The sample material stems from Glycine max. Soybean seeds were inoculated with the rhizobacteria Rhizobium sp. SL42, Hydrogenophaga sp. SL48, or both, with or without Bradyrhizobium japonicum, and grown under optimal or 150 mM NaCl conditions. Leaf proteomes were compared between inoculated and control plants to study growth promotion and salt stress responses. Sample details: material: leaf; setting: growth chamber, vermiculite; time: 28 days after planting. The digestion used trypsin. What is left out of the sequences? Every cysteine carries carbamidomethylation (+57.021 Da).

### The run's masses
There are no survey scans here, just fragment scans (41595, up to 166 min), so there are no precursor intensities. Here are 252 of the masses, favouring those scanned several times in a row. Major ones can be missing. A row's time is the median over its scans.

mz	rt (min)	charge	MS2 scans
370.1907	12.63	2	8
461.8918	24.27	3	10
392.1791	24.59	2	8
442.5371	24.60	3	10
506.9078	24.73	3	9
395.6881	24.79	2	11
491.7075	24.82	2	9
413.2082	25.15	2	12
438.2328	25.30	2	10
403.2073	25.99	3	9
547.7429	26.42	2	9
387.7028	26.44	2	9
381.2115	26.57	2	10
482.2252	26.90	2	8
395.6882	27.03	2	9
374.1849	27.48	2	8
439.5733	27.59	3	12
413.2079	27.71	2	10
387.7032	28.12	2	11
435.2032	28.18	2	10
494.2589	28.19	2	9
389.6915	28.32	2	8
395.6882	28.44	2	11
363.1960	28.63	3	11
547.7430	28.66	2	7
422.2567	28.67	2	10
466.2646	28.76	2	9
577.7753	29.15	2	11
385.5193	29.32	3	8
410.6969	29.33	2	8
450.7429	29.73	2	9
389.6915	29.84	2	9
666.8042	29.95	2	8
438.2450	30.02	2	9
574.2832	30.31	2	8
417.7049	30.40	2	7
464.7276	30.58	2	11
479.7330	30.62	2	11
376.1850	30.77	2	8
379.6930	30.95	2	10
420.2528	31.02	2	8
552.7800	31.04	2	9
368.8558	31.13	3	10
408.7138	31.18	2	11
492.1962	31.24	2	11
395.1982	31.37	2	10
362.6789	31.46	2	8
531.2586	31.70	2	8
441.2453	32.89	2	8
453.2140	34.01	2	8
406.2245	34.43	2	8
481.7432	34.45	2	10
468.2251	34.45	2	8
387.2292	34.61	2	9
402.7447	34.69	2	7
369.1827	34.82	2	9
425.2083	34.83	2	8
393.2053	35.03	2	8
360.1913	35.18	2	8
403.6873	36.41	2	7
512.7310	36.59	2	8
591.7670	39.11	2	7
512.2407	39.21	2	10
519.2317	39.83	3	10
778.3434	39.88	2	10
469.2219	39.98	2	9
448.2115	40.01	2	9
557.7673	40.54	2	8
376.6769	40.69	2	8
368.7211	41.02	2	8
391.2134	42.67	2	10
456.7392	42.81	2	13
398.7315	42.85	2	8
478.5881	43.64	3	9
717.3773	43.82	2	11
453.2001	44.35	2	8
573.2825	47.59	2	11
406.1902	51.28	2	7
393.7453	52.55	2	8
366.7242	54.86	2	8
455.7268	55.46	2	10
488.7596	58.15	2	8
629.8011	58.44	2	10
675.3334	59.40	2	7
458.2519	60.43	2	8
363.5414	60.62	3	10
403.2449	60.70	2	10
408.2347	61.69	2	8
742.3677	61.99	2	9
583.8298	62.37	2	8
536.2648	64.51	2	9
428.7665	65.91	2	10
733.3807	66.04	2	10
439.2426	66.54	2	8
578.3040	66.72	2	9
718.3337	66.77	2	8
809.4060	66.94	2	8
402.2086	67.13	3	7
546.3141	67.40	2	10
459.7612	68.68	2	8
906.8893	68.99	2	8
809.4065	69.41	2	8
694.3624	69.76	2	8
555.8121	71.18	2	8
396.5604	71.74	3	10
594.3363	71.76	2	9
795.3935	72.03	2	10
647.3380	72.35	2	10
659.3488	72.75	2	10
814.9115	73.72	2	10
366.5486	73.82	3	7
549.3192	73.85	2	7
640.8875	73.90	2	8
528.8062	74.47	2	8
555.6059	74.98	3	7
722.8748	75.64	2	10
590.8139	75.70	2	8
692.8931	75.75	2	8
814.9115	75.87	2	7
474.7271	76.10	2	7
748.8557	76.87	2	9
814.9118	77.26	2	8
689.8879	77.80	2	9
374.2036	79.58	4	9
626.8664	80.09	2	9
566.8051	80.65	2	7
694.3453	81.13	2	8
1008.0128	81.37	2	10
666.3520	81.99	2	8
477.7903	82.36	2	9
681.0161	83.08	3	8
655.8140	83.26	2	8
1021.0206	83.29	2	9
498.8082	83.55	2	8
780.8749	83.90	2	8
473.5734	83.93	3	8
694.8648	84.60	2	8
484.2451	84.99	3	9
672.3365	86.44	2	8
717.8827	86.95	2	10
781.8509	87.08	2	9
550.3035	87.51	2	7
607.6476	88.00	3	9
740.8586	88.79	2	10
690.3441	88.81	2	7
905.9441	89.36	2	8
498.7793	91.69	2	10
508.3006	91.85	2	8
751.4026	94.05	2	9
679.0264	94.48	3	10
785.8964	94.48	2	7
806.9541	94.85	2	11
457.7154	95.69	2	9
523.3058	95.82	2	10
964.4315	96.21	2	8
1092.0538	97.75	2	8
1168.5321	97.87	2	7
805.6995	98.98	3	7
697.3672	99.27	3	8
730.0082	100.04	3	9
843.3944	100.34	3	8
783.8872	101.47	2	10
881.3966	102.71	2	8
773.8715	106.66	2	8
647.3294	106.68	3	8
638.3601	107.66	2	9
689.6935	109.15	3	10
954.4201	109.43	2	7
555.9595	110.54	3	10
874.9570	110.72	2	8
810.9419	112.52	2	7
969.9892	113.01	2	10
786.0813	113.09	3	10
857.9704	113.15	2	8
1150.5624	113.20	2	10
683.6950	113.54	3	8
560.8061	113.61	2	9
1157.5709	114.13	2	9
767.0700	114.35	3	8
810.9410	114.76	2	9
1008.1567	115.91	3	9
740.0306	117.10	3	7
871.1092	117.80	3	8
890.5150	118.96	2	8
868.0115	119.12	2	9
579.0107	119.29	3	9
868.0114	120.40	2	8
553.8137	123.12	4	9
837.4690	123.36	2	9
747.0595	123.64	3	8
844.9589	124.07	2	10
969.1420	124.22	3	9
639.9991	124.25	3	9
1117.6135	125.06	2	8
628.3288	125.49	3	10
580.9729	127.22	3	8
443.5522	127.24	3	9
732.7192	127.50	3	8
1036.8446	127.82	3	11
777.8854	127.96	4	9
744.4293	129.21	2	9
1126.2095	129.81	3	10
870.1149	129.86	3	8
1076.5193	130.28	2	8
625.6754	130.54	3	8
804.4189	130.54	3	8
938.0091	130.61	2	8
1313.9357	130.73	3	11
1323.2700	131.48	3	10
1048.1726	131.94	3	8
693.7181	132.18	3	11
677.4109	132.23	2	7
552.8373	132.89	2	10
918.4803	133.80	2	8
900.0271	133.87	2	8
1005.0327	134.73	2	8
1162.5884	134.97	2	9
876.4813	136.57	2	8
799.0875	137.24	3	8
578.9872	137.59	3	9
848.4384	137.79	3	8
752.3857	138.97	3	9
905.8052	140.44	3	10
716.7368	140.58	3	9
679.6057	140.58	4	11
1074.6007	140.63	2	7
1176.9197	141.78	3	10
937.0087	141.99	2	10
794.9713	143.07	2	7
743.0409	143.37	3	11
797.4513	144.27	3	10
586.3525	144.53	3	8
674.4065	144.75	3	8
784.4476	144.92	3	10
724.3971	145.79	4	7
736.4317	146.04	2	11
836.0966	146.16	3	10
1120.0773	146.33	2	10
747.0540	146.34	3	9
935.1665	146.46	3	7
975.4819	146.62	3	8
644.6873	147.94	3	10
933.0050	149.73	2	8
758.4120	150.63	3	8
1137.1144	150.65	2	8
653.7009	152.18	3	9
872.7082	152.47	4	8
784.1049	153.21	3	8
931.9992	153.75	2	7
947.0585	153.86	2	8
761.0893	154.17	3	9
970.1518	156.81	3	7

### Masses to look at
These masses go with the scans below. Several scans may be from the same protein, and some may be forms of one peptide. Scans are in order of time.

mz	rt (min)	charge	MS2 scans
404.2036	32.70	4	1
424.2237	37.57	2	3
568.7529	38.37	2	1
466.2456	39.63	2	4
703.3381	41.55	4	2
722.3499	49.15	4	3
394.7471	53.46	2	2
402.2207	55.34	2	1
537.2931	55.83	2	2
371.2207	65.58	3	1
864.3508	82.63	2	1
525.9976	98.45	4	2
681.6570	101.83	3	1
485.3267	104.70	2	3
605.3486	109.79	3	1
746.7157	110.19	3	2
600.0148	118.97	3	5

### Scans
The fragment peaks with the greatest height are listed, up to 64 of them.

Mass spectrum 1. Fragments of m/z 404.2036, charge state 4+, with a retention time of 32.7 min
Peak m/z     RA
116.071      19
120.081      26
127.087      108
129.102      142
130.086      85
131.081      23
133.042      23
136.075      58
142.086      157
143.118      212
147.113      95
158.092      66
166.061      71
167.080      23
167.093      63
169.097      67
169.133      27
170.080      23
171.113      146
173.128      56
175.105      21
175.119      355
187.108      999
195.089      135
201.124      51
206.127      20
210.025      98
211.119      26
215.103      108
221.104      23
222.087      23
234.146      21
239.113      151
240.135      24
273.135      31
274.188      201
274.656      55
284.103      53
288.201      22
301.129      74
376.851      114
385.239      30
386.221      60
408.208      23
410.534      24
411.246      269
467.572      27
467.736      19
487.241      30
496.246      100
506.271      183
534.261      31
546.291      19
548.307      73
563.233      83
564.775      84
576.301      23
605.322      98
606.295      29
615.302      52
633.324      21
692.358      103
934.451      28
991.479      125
Candidate sequences: {"DVAVTHGGGQSGHHVR": "99%"}
From: Alpha/beta hydrolase fold-3 domain-containing protein (LOC100806530, I1KFJ1)
Peak annotations:
175.119,y1 +R
274.188,y2 +V
411.246,y3 +H
206.127,y3 2+
548.307,y4 +H
274.656,y4 2+
605.322,y5 +G
692.358,y6 +S
467.736,y9 2+ +GGQ
991.479,y10 +G
496.246,y10 2+
564.775,y11 2+ +H
376.851,y11 3+
615.302,y12 2+ +T
410.534,y12 3+
215.103,b2 +DV
158.092,y1-NH3
487.241,y10-H2O 2+
606.295,y12-H2O 2+
187.108,a2
143.118,int(VA-CO)
167.093,int(HG-CO)
171.113,int(VA)
173.128,int(VT-CO)
195.089,int(HG)
201.124,int(VT)
211.119,int(TH-CO)
221.104,int(TH-H2O)
239.113,int(TH)

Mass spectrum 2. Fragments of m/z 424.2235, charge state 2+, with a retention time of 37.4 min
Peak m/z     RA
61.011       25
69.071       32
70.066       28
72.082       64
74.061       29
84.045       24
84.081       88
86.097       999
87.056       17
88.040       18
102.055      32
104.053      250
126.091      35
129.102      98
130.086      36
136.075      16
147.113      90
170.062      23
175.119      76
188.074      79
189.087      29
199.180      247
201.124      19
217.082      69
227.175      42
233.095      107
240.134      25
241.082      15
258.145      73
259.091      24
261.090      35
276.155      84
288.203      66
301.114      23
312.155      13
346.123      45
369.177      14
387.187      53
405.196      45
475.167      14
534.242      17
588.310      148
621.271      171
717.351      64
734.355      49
Candidate sequences: {"ILSEEEK": "99%"}
From: F1F0-ATPase inhibitor protein (LOC100782407, I1LKQ4)
Peak annotations:
147.113,y1 +K
276.155,y2 +E
405.196,y3 +E
534.242,y4 +E
621.271,y5 +S
734.355,y6 +L
227.175,b2 +IL
129.102,y1-H2O
130.086,y1-NH3
258.145,y2-H2O
387.187,y3-H2O
199.180,a2
189.087,int(SE-CO)
201.124,int(LS)
217.082,int(SE)
241.082,int(EE-H2O)
259.091,int(EE)
346.123,int(SEE)
475.167,int(SEEE)
84.045,imm E-H2O
84.081,imm K-NH3
86.097,imm L/I
102.055,imm E

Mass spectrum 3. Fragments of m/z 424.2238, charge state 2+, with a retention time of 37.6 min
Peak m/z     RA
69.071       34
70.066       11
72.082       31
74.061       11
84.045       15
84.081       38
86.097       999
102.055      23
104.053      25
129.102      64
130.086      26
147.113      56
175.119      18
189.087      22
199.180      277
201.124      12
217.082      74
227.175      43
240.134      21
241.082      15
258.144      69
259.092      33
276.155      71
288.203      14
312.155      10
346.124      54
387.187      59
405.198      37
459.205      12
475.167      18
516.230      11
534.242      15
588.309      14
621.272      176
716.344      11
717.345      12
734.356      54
Same precursor as scan 2 and at about the same time. Shared peaks include that scan's b2, y1, y2, y3, y4, y5 and y6.
Candidate sequences: {"ILSEEEK": "99%"}
From: F1F0-ATPase inhibitor protein (LOC100782407, I1LKQ4)
Peak annotations:
147.113,y1 +K
276.155,y2 +E
405.198,y3 +E
534.242,y4 +E
621.272,y5 +S
734.356,y6 +L
227.175,b2 +IL
129.102,y1-H2O
130.086,y1-NH3
258.144,y2-H2O
387.187,y3-H2O
516.230,y4-H2O
716.344,y6-H2O
199.180,a2
189.087,int(SE-CO)
201.124,int(LS)
217.082,int(SE)
241.082,int(EE-H2O)
259.092,int(EE)
346.124,int(SEE)
459.205,int(LSEE)
475.167,int(SEEE)
84.045,imm E-H2O
84.081,imm K-NH3
86.097,imm L/I
102.055,imm E

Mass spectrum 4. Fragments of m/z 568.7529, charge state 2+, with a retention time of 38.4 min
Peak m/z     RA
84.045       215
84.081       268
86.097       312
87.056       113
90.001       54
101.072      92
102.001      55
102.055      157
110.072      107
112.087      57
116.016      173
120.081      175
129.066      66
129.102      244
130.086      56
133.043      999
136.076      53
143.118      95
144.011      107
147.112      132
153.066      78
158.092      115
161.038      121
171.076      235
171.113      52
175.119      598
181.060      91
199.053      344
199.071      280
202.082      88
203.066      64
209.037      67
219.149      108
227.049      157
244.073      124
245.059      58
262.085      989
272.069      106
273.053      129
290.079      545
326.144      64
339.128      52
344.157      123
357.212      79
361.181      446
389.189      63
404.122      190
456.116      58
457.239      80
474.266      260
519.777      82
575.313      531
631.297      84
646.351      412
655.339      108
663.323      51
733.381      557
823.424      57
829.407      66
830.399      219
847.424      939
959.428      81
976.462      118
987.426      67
Candidate sequences: {"CENSATLGER": "99%"}
From: Pyruvate kinase (GLYMA_20G024800, A0A0R4J631)
Peak annotations:
175.119,y1 +R
361.181,y3 +GE
474.266,y4 +L
575.313,y5 +T
646.351,y6 +A
733.381,y7 +S
847.424,y8 +N
976.462,y9 +E
290.079,b2 +CE
404.122,b3 +N
158.092,y1-NH3
344.157,y3-NH3
457.239,y4-NH3
829.407,y8-H2O
830.399,y8-NH3
272.069,b2-H2O
133.043,a1
262.085,a2
143.118,int(LG-CO)
171.113,int(LG)
202.082,int(NS)
84.045,imm E-H2O
86.097,imm L/I
87.056,imm N
102.055,imm E
112.087,imm R-NH3

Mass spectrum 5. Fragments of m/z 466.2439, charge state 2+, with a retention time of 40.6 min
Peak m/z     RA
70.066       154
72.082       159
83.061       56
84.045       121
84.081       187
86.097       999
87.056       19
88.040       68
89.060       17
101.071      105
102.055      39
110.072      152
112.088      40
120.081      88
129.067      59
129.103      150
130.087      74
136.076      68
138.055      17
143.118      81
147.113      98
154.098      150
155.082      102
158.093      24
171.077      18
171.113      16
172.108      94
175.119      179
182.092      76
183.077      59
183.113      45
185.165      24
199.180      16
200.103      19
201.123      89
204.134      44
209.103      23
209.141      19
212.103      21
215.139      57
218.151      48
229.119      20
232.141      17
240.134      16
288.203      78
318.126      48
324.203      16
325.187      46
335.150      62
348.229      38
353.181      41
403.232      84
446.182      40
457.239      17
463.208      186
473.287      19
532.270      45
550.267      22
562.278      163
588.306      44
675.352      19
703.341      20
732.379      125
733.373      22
Candidate sequences: {"QAGLVQCR": "99%"}
From: Pyruvate kinase (GLYMA_20G024800, A0A0R4J631)
Peak annotations:
175.119,y1 +R
335.150,y2 +C
463.208,y3 +Q
562.278,y4 +V
675.352,y5 +L
732.379,y6 +G
200.103,b2 +QA
158.093,y1-NH3
318.126,y2-NH3
446.182,y3-NH3
182.092,b2-H2O
183.077,b2-NH3
353.181,b4-NH3
101.071,a1
172.108,a2
457.239,p-H2O 2+
129.067,int(AG)
143.118,int(GL-CO)
171.113,int(GL)
72.082,imm V
84.045,imm Q-NH3
86.097,imm L/I
112.088,imm R-NH3

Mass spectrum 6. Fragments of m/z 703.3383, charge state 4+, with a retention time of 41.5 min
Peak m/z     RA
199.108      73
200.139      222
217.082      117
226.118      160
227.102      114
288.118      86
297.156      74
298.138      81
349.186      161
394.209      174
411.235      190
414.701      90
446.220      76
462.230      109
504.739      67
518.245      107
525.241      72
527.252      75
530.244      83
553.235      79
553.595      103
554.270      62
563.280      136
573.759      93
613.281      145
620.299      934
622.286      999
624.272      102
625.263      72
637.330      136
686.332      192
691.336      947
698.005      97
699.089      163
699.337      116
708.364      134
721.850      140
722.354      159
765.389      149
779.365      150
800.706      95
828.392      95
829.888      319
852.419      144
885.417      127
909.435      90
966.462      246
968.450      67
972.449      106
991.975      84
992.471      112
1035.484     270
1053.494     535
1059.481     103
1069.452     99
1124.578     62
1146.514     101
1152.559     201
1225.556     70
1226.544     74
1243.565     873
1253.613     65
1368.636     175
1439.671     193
Candidate sequences: {"KGPQPEAGSGGSVTDAKPSSSGHAGTTADR": "99%"}
From: a variant or close relative of F1F0-ATPase inhibitor protein (LOC100782407, I1LKQ4)
Peak annotations:
462.230,y4
563.280,y5 +T
620.299,y6 +G
691.336,y7 +A
828.392,y8 +H
414.701,y8 2+
885.417,y9 +G
972.449,y10 +S
1059.481,y11 +S
530.244,y11 2+
1146.514,y12 +S
573.759,y12 2+
1243.565,y13 +P
622.286,y13 2+
686.332,y14 2+ +K
721.850,y15 2+ +A
779.365,y16 2+ +D
829.888,y17 2+ +T
553.595,y17 3+
800.706,y26 3+
411.235,b4
637.330,b6 +PE
708.364,b7 +A
765.389,b8 +G
852.419,b9 +S
909.435,b10 +G
966.462,b11 +G
1053.494,b12 +S
527.252,b12 2+
1152.559,b13 +V
1253.613,b14 +T
1368.636,b15 +D
1439.671,b16 +A
991.975,b22 2+
1225.556,y13-H2O
1226.544,y13-NH3
613.281,y13-H2O 2+
394.209,b4-NH3
446.220,b10-H2O 2+
1035.484,b12-H2O
518.245,b12-H2O 2+
199.108,int(PE-CO)
200.139,int(AK)
217.082,int(TD)
226.118,int(PQ)
227.102,int(PE)
288.118,int(TDA)
298.138,int(PEA)
553.235,int(PSSSGH)
722.354,y15 2+ isotope
992.471,b22 2+ isotope

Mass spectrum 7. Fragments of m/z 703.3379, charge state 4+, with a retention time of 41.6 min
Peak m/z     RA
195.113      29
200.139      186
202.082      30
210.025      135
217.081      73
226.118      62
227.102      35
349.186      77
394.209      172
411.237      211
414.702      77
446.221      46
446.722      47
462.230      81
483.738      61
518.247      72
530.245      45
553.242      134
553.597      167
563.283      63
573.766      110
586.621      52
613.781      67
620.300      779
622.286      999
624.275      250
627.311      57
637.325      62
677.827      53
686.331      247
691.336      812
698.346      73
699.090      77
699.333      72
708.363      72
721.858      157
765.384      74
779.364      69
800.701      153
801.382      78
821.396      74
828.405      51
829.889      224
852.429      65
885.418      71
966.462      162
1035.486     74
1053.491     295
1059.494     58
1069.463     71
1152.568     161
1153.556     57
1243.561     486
Same precursor as scan 6 and at about the same time. The peaks in common include that scan's y13, y13 2+, y14 2+, y15 2+, y16 2+, y17 2+, y17 3+ and y26 3+.
Candidate sequences: {"KGPQPEAGSGGSVTDAKPSSSGHAGTTADR": "99%"}
From: a variant or close relative of F1F0-ATPase inhibitor protein (LOC100782407, I1LKQ4)
Peak annotations:
462.230,y4
563.283,y5 +T
620.300,y6 +G
691.336,y7 +A
828.405,y8 +H
414.702,y8 2+
885.418,y9 +G
1059.494,y11 +SS
530.245,y11 2+
573.766,y12 2+ +S
1243.561,y13 +P
622.286,y13 2+
686.331,y14 2+ +K
721.858,y15 2+ +A
779.364,y16 2+ +D
829.889,y17 2+ +T
553.597,y17 3+
586.621,y18 3+ +V
800.701,y26 3+
411.237,b4
637.325,b6 +PE
708.363,b7 +A
765.384,b8 +G
852.429,b9 +S
966.462,b11 +GG
483.738,b11 2+
1053.491,b12 +S
1152.568,b13 +V
627.311,b14 2+ +T
613.781,y13-NH3 2+
677.827,y14-NH3 2+
394.209,b4-NH3
446.221,b10-H2O 2+
1035.486,b12-H2O
518.247,b12-H2O 2+
699.090,p-NH3 4+
200.139,int(AK)
202.082,int(GSG)
217.081,int(TD)
226.118,int(PQ)
227.102,int(PE)
446.722,b10-H2O 2+ isotope

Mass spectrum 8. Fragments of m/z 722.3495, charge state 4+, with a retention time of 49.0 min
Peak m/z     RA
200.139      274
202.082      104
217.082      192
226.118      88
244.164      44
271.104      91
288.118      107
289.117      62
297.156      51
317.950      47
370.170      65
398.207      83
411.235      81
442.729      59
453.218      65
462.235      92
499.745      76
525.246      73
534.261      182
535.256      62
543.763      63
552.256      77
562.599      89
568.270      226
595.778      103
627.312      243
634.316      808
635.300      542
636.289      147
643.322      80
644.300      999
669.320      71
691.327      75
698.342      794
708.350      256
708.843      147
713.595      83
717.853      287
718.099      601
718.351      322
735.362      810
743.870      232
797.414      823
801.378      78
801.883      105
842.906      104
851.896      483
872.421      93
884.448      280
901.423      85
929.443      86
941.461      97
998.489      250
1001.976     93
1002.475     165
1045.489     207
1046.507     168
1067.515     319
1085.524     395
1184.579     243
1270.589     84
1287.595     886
Candidate sequences: {"KGPQSEAVSGGSVTDAKPSSSGHTGTSVDR": "99%"}
From: F1F0-ATPase inhibitor protein (LOC100782407, I1LKQ4)
Peak annotations:
634.316,y6
735.362,y7 +T
872.421,y8 +H
929.443,y9 +G
552.256,y11 2+ +SS
595.778,y12 2+ +S
1287.595,y13 +P
644.300,y13 2+
708.350,y14 2+ +K
743.870,y15 2+ +A
801.378,y16 2+ +D
851.896,y17 2+ +T
568.270,y17 3+
1001.976,y21 2+
1045.489,y22 2+ +S
411.235,b4
627.312,b6 +SE
698.342,b7 +A
797.414,b8 +V
884.448,b9 +S
442.729,b9 2+
941.461,b10 +G
998.489,b11 +G
499.745,b11 2+
1085.524,b12 +S
1184.579,b13 +V
643.322,b14 2+ +T
635.300,y13-H2O 2+
842.906,y17-H2O 2+
462.235,b10-H2O 2+
1067.515,b12-H2O
534.261,b12-H2O 2+
717.853,p-H2O 4+
718.099,p-NH3 4+
200.139,int(AK)
202.082,int(SGG)
217.082,int(SE)
226.118,int(PQ)
288.118,int(SEA)
289.117,int(SGGS)
370.170,int(GPQS)
718.351,p-NH3 4+ isotope
801.883,y16 2+ isotope
1002.475,y21 2+ isotope

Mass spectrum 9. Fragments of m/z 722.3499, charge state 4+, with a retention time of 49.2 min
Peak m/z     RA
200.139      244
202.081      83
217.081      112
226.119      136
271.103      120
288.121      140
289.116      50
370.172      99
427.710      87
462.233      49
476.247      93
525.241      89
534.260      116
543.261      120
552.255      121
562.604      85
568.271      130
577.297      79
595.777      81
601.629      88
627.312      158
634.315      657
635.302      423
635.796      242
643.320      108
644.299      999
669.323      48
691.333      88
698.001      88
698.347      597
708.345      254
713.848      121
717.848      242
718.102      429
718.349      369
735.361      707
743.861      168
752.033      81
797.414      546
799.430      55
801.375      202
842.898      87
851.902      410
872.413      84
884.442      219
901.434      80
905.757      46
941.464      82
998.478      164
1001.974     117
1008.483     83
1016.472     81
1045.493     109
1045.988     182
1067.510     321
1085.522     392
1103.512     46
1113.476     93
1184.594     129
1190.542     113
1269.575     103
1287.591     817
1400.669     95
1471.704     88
The same precursor as scan 8 and at about the same time. The peaks in common include scan 8's y13 2+, y14 2+, y15 2+, y16 2+, y17 2+, y17 3+, y21 2+ and y22 2+.
Candidate sequences: {"KGPQSEAVSGGSVTDAKPSSSGHTGTSVDR": "99%"}
From: F1F0-ATPase inhibitor protein (LOC100782407, I1LKQ4)
Peak annotations:
476.247,y4
577.297,y5 +T
634.315,y6 +G
735.361,y7 +T
872.413,y8 +H
1016.472,y10 +SG
1103.512,y11 +S
552.255,y11 2+
1190.542,y12 +S
595.777,y12 2+
1287.591,y13 +P
644.299,y13 2+
708.345,y14 2+ +K
743.861,y15 2+ +A
801.375,y16 2+ +D
851.902,y17 2+ +T
568.271,y17 3+
901.434,y18 2+ +V
1001.974,y21 2+ +GGS
1045.493,y22 2+ +S
627.312,b6
698.347,b7 +A
797.414,b8 +V
884.442,b9 +S
941.464,b10 +G
998.478,b11 +G
1085.522,b12 +S
543.261,b12 2+
1184.594,b13 +V
643.320,b14 2+ +T
1400.669,b15 +D
1471.704,b16 +A
718.349,y7-NH3
427.710,y8-H2O 2+
1269.575,y13-H2O
635.302,y13-H2O 2+
635.796,y13-NH3 2+
842.898,y17-H2O 2+
462.233,b10-H2O 2+
1067.510,b12-H2O
534.260,b12-H2O 2+
717.848,p-H2O 4+
718.102,p-NH3 4+
200.139,int(AK)
202.081,int(SGG)
217.081,int(SE)
226.119,int(PQ)
288.121,int(SEA)
289.116,int(SGGS)
370.172,int(GPQS)
1045.988,y22 2+ isotope

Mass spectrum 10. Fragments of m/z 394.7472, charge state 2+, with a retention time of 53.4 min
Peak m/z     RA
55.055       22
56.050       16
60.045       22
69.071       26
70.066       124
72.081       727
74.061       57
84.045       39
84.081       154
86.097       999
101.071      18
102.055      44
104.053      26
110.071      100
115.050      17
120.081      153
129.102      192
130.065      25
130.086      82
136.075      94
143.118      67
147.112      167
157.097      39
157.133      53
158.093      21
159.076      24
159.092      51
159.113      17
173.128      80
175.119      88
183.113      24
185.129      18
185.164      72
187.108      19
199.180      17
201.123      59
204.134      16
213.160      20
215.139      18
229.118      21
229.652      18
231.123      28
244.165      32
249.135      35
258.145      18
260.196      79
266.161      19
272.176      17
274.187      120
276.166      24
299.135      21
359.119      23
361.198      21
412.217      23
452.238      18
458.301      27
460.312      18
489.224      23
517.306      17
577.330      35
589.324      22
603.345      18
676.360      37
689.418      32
Candidate sequences: {"VGTASIIK": "98%"}
From: Pyruvate kinase (GLYMA_20G024800, A0A0R4J631)
Peak annotations:
147.112,y1 +K
260.196,y2 +I
460.312,y4 +SI
689.418,y7 +GTA
157.097,b2 +VG
258.145,b3 +T
130.086,y1-NH3
129.102,a2
159.076,int(GT)
173.128,int(SI-CO)
183.113,int(SI-H2O)
201.123,int(SI)
60.045,imm S
72.081,imm V
74.061,imm T
84.081,imm K-NH3
86.097,imm L/I

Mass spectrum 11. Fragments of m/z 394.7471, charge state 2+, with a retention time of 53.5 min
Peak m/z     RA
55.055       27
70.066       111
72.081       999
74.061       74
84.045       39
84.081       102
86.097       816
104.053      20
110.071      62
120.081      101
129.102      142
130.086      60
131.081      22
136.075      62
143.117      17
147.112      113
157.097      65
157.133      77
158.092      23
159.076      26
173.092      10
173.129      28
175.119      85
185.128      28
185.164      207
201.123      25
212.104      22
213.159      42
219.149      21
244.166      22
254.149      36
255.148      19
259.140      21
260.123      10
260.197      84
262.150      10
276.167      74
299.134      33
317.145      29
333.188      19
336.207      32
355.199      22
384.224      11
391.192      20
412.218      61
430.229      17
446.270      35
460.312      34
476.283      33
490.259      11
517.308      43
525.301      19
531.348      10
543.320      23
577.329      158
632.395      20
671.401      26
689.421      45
The same precursor as scan 10 and at about the same time. The peaks in common include that scan's b2, y1, y2, y4 and y7.
Candidate sequences: {"VGTASIIK": "99%"}
From: Pyruvate kinase (GLYMA_20G024800, A0A0R4J631)
Peak annotations:
147.112,y1 +K
260.197,y2 +I
460.312,y4 +SI
531.348,y5 +A
632.395,y6 +T
689.421,y7 +G
157.097,b2 +VG
130.086,y1-NH3
671.401,y7-H2O
336.207,y7-H2O 2+
129.102,a2
131.081,int(GT-CO)
159.076,int(GT)
173.092,int(TA)
173.129,int(SI-CO)
201.123,int(SI)
260.123,int(TAS)
317.145,int(GTAS)
72.081,imm V
74.061,imm T
84.081,imm K-NH3
86.097,imm L/I

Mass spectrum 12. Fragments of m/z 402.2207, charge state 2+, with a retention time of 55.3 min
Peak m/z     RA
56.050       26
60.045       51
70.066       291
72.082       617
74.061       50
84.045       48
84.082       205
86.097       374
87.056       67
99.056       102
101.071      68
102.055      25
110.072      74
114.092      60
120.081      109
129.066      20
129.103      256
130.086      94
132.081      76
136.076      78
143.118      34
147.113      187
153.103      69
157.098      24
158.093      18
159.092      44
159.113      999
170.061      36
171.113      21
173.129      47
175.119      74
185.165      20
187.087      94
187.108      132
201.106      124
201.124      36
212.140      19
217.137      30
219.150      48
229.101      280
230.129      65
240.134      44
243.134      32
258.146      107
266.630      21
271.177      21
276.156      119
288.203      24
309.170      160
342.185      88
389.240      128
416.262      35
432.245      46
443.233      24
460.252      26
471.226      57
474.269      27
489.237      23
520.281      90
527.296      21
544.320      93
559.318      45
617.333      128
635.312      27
Candidate sequences: {"SVPMIEK": "98%"}
From: Pyruvate kinase (GLYMA_20G024800, A0A0R4J631)
Peak annotations:
147.113,y1 +K
276.156,y2 +E
389.240,y3 +I
520.281,y4 +M
617.333,y5 +P
309.170,y5 2+
187.108,b2 +SV
129.103,y1-H2O
130.086,y1-NH3
258.146,y2-H2O
60.045,a1
159.113,a2
201.106,int(PM-CO)
229.101,int(PM)
243.134,int(IE)
342.185,int(PMI)
471.226,int(PMIE)
70.066,imm P
72.082,imm V
84.045,imm E-H2O
84.082,imm K-NH3
86.097,imm L/I
102.055,imm E

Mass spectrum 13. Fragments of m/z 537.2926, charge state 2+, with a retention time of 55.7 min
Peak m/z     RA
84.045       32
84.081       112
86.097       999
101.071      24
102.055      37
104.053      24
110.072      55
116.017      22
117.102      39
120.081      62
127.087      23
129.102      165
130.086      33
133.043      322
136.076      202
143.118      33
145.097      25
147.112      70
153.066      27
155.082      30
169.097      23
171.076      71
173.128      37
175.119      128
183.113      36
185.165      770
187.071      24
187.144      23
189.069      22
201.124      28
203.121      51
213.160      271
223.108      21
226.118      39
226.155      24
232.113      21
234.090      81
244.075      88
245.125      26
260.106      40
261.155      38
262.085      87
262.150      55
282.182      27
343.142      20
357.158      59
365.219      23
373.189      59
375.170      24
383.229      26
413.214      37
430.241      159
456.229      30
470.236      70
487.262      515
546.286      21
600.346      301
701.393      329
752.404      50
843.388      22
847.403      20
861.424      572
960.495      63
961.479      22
Candidate sequences: {"IVCTLGPASR": "99%"}
From: Pyruvate kinase (GLYMA_20G024800, A0A0R4J631)
Peak annotations:
175.119,y1 +R
262.150,y2 +S
430.241,y4 +PA
487.262,y5 +G
600.346,y6 +L
701.393,y7 +T
861.424,y8 +C
960.495,y9 +V
213.160,b2 +IV
373.189,b3 +C
245.125,y2-NH3
413.214,y4-NH3
470.236,y5-NH3
456.229,b4-H2O
185.165,a2
127.087,int(GP-CO)
155.082,int(GP)
169.097,int(PA)
226.118,int(GPA)
232.113,int(VC-CO)
234.090,int(CT-CO)
244.075,int(CT-H2O)
260.106,int(VC)
262.085,int(CT)
357.158,int(CTL-H2O)
375.170,int(CTL)
86.097,imm L/I
133.043,imm C(cam)

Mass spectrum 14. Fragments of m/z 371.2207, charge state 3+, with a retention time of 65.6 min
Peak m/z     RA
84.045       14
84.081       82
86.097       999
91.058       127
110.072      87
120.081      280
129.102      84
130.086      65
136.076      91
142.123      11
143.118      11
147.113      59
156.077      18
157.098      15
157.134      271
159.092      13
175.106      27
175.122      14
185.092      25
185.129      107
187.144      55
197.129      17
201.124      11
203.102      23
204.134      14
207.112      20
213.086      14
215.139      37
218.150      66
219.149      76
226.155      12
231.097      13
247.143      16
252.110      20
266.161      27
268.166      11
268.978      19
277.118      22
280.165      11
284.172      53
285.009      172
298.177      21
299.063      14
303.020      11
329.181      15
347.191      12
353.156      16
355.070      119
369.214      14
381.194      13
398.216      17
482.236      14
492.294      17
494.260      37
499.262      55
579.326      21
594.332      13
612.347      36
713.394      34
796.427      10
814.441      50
Candidate sequences: {"IAITTLTNHK": "99%"}
From: 7,8-dihydroneopterin aldolase (LOC100527653, C6T502)
Peak annotations:
147.113,y1 +K
284.172,y2 +H
398.216,y3 +N
499.262,y4 +T
612.347,y5 +L
713.394,y6 +T
814.441,y7 +T
185.129,b2 +IA
129.102,y1-H2O
130.086,y1-NH3
266.161,y2-H2O
482.236,y4-NH3
594.332,y5-H2O
796.427,y7-H2O
157.134,a2
175.106,int(TT-CO)
185.092,int(TT-H2O)
187.144,int(IT-CO)
197.129,int(IT-H2O)
203.102,int(TT)
215.139,int(IT)
252.110,int(NH)
329.181,int(LTN)
353.156,int(TNH)
84.081,imm K-NH3
86.097,imm L/I
110.072,imm H

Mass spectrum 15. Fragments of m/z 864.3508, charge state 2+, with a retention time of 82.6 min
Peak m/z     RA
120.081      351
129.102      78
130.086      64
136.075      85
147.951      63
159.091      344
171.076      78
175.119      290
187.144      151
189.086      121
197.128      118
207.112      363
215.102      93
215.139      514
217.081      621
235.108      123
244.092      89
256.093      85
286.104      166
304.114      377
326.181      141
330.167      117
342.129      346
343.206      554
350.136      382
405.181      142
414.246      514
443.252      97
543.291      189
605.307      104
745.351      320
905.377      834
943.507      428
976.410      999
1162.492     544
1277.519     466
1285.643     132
Candidate sequences: {"TDSFDWACSDEAPAR": "99%"}
From: Pyruvate kinase (GLYMA_20G024800, A0A0R4J631)
Peak annotations:
175.119,y1 +R
343.206,y3 +PA
414.246,y4 +A
543.291,y5 +E
745.351,y7 +SD
905.377,y8 +C
976.410,y9 +A
1162.492,y10 +W
1277.519,y11 +D
217.081,b2 +TD
304.114,b3 +S
326.181,y3-NH3
286.104,b3-H2O
189.086,a2
207.112,int(SF-CO)
235.108,int(SF)
350.136,int(DSF)
120.081,imm F
159.091,imm W

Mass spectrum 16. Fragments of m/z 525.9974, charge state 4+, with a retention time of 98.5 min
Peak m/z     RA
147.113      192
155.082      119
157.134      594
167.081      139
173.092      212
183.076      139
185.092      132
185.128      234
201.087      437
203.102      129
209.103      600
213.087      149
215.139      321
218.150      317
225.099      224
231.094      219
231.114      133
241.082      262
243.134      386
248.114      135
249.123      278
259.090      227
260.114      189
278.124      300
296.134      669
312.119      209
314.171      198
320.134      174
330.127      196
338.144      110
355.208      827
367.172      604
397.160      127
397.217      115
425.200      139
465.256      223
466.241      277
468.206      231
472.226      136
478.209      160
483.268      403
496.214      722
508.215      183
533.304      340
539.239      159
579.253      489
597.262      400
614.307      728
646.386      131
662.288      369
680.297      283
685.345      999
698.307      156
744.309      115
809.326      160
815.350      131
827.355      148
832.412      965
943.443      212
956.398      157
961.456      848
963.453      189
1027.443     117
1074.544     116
Candidate sequences: {"ASHAETTEEAIEFAMQHAK": "99%"}
From: Pyruvate kinase (GLYMA_20G024800, A0A0R4J631)
Peak annotations:
147.113,y1 +K
218.150,y2 +A
355.208,y3 +H
483.268,y4 +Q
614.307,y5 +M
685.345,y6 +A
832.412,y7 +F
961.456,y8 +E
1074.544,y9 +I
296.134,b3 +ASH
367.172,b4 +A
496.214,b5 +E
597.262,b6 +T
698.307,b7 +T
827.355,b8 +E
956.398,b9 +E
465.256,y4-H2O
466.241,y4-NH3
943.443,y8-H2O
472.226,y8-H2O 2+
278.124,b3-H2O
478.209,b5-H2O
579.253,b6-H2O
680.297,b7-H2O
157.134,int(AI-CO)
173.092,int(AE-CO)
183.076,int(AE-H2O)
185.092,int(TT-H2O)
185.128,int(AI)
201.087,int(AE)
203.102,int(TT)
209.103,int(HA)
215.139,int(IE-CO)
225.099,int(SH)
241.082,int(EE-H2O)
243.134,int(IE)
259.090,int(EE)
312.119,int(EEA-H2O)
314.171,int(EAI)
320.134,int(HAE-H2O)
330.127,int(EEA)
338.144,int(HAE)
468.206,int(AMQH)

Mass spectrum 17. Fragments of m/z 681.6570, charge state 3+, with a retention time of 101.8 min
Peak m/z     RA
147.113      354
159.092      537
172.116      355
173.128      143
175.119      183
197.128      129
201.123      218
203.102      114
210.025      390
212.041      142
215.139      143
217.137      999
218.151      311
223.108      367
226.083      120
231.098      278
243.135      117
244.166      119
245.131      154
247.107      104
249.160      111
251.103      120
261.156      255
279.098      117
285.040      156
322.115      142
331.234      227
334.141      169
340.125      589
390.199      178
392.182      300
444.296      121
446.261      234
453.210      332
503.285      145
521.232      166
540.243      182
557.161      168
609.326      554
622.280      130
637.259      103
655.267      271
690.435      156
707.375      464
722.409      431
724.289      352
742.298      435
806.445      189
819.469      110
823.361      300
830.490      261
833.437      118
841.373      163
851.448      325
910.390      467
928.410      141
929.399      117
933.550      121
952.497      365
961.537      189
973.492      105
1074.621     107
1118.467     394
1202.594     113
Candidate sequences: {"SDHLSDSVSYTEIYDIAK": "99%"}
From: 7,8-dihydroneopterin aldolase (LOC100527653, C6T502)
Peak annotations:
147.113,y1 +K
218.151,y2 +A
331.234,y3 +I
446.261,y4 +D
609.326,y5 +Y
722.409,y6 +I
851.448,y7 +E
952.497,y8 +T
1202.594,y10 +SY
340.125,b3 +SDH
453.210,b4 +L
540.243,b5 +S
655.267,b6 +D
742.298,b7 +S
841.373,b8 +V
928.410,b9 +S
201.123,y2-NH3
833.437,y7-H2O
322.115,b3-H2O
637.259,b6-H2O
724.289,b7-H2O
823.361,b8-H2O
910.390,b9-H2O
203.102,int(TE-CO)
215.139,int(EI-CO)
223.108,int(SY-CO)
231.098,int(TE)
243.135,int(EI)
251.103,int(SY)
279.098,int(YD)
392.182,int(IYD)

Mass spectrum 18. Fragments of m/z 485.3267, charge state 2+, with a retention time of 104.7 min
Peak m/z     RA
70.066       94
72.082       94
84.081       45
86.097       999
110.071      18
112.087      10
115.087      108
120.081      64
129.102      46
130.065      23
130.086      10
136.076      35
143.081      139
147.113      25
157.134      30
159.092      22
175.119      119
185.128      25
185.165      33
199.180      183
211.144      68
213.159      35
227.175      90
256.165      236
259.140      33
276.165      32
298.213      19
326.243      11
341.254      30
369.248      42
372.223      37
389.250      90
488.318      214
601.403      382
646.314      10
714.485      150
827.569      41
Candidate sequences: {"AALILVLTR": "99%"}
From: Pyruvate kinase (GLYMA_20G024800, A0A0R4J631)
Peak annotations:
175.119,y1 +R
276.165,y2 +T
389.250,y3 +L
488.318,y4 +V
601.403,y5 +L
714.485,y6 +I
827.569,y7 +L
143.081,b2 +AA
256.165,b3 +L
369.248,b4 +I
259.140,y2-NH3
372.223,y3-NH3
115.087,a2
341.254,a4
157.134,int(AL-CO)
185.128,int(AL)
185.165,int(LV-CO)
199.180,int(LI-CO)
213.159,int(LV)
227.175,int(LI)
298.213,int(ALI)
326.243,int(ILV)
72.082,imm V
86.097,imm L/I
112.087,imm R-NH3

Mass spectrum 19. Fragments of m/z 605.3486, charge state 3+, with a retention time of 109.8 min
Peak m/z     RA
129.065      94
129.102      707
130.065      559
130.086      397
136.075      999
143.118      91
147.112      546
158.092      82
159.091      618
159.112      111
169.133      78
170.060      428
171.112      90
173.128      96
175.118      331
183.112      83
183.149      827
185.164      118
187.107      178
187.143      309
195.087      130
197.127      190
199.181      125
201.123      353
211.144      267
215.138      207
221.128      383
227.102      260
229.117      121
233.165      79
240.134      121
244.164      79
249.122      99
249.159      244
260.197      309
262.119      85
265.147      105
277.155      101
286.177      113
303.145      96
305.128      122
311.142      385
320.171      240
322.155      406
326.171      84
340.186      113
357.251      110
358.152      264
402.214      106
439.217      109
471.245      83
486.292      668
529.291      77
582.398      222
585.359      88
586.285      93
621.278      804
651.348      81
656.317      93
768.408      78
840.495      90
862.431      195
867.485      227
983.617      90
Candidate sequences: {"YRPGM[+15.9949]PILSVVVPELK": "90%"}
From: Pyruvate kinase (GLYMA_20G024800, A0A0R4J631)
Peak annotations:
147.112,y1 +K
260.197,y2 +L
486.292,y4 +PE
585.359,y5 +V
983.617,y9
320.171,b2 +YR
621.278,b5 +PGM[+15.9949]
311.142,b5 2+
129.102,y1-H2O
130.086,y1-NH3
303.145,b2-NH3
229.117,b4-NH3 2+
286.177,int(SVV)
326.171,int(VPE)
340.186,int(PEL)
136.075,imm Y

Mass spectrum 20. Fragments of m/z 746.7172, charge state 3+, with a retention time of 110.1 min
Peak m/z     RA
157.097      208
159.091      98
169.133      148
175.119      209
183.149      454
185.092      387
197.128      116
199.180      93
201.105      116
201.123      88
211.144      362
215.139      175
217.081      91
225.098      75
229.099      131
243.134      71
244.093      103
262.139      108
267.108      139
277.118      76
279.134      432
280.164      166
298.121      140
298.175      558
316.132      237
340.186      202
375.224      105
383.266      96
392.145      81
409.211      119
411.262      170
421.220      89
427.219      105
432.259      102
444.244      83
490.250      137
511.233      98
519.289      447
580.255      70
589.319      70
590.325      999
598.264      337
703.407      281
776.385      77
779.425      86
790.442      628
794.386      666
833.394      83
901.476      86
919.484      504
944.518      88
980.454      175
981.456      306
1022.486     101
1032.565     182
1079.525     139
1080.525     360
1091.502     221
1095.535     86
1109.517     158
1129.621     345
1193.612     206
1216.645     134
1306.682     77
Candidate sequences: {"IMEHSPVPMSPLESLASSAVR": "90%"}
From: Pyruvate kinase (GLYMA_20G024800, A0A0R4J631)
Peak annotations:
175.119,y1 +R
432.259,y4 +SAV
519.289,y5 +S
590.325,y6 +A
703.407,y7 +L
790.442,y8 +S
919.484,y9 +E
1032.565,y10 +L
1129.621,y11 +P
1216.645,y12 +S
511.233,b4
598.264,b5 +S
794.386,b7 +PV
1022.486,b9 +PM
1109.517,b10 +S
901.476,y9-H2O
580.255,b5-H2O
1091.502,b10-H2O
169.133,int(PV-CO)
183.149,int(PL-CO)
197.128,int(PV)
201.105,int(PM-CO)
201.123,int(SL)
211.144,int(PL)
215.139,int(LE-CO)
217.081,int(ES)
225.098,int(HS)
229.099,int(PM)
243.134,int(LE)
267.108,int(EH)
298.121,int(PMS-H2O)
316.132,int(PMS)
340.186,int(PLE)
421.220,int(HSPV)
427.219,int(SPLE)
Looks chimeric with: SPIIVFEDVDLDK, 2+, precursor 745.39. Ions: b2 185.092, y2 262.139, b3 298.175, y3 375.224, b4 411.262, y4 490.250, y5 589.319, y7 833.394, y8 980.454, y9 1079.525

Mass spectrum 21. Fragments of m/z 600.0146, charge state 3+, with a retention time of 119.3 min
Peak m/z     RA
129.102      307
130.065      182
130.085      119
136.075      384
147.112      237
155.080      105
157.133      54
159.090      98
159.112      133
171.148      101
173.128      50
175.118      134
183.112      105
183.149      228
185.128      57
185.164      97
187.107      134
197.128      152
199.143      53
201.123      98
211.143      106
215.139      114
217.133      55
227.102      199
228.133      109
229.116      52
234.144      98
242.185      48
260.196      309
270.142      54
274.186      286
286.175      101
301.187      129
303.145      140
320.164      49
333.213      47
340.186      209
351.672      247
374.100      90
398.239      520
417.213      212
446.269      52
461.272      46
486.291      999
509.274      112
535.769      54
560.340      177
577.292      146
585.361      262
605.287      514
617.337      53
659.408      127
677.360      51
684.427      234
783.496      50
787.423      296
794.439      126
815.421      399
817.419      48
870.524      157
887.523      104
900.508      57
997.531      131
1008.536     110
Compared with scan 19, the neutral mass is about 16.00 Da lighter. Shared peaks include that scan's y1, y2, y4 and y5. Moved by the same mass, divided by the ion's charge: that scan's b5 to 605.287, b5 2+ to 303.145.
Candidate sequences: {"YRPGMPILSVVVPELK": "99%"}
From: Pyruvate kinase (GLYMA_20G024800, A0A0R4J631)
Peak annotations:
147.112,y1 +K
260.196,y2 +L
486.291,y4 +PE
585.361,y5 +V
684.427,y6 +V
783.496,y7 +V
870.524,y8 +S
461.272,y13 3+
605.287,b5
303.145,b5 2+
351.672,b6 2+ +P
815.421,b7 +I
129.102,y1-H2O
130.085,y1-NH3
242.185,y2-H2O
997.531,b9-H2O
577.292,a5
787.423,a7
155.080,int(PG)
159.112,int(SV-CO)
171.148,int(VV-CO)
173.128,int(LS-CO)
183.112,int(LS-H2O)
183.149,int(PI-CO)
187.107,int(SV)
197.128,int(VP)
199.143,int(VV)
201.123,int(LS)
211.143,int(PI)
227.102,int(PE)
286.175,int(SVV)
340.186,int(PEL)
136.075,imm Y

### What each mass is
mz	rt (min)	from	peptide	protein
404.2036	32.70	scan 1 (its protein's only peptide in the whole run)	DVAVTHGGGQSGHHVR	Alpha/beta hydrolase fold-3 domain-containing protein (I1KFJ1) (rests on one peptide)
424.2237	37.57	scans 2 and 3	ILSEEEK	F1F0-ATPase inhibitor protein (I1LKQ4)
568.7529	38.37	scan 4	CENSATLGER	Pyruvate kinase (A0A0R4J631)
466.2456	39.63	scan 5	QAGLVQCR	Pyruvate kinase (A0A0R4J631)
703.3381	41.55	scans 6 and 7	KGPQPEAGSGGSVTDAKPSSSGHAGTTADR	a variant or close relative of F1F0-ATPase inhibitor protein (I1LKQ4)
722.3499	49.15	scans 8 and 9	KGPQSEAVSGGSVTDAKPSSSGHTGTSVDR	F1F0-ATPase inhibitor protein (I1LKQ4)
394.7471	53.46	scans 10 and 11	VGTASIIK	Pyruvate kinase (A0A0R4J631)
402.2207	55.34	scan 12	SVPMIEK	Pyruvate kinase (A0A0R4J631)
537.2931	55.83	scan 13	IVCTLGPASR	Pyruvate kinase (A0A0R4J631)
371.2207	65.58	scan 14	IAITTLTNHK	7,8-dihydroneopterin aldolase (C6T502)
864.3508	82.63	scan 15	TDSFDWACSDEAPAR	Pyruvate kinase (A0A0R4J631)
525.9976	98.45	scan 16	ASHAETTEEAIEFAMQHAK	Pyruvate kinase (A0A0R4J631)
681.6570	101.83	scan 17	SDHLSDSVSYTEIYDIAK	7,8-dihydroneopterin aldolase (C6T502)
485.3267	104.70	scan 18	AALILVLTR	Pyruvate kinase (A0A0R4J631)
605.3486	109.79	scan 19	YRPGM[+15.9949]PILSVVVPELK	Pyruvate kinase (A0A0R4J631)
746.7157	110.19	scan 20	IMEHSPVPMSPLESLASSAVR	Pyruvate kinase (A0A0R4J631)
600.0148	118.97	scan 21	YRPGMPILSVVVPELK	Pyruvate kinase (A0A0R4J631)

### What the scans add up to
- Scans 2, 3, 6, 7, 8 and 9: 3 peptides of F1F0-ATPase inhibitor protein (LOC100782407, I1LKQ4) or of its close relatives.
- Scans 4, 5, 10, 11, 12, 13, 15, 16, 18, 19, 20 and 21: 10 peptides of Pyruvate kinase (GLYMA_20G024800, A0A0R4J631). These scans cover residues 16-32, 150-167, 360-380, 387-395, 406-436, 455-473 and 490-497 of its 502 residues.
- Scans 14 and 17: 2 peptides of 7,8-dihydroneopterin aldolase (LOC100527653, C6T502). These scans cover residues 52-69 and 87-96 of its 132 residues.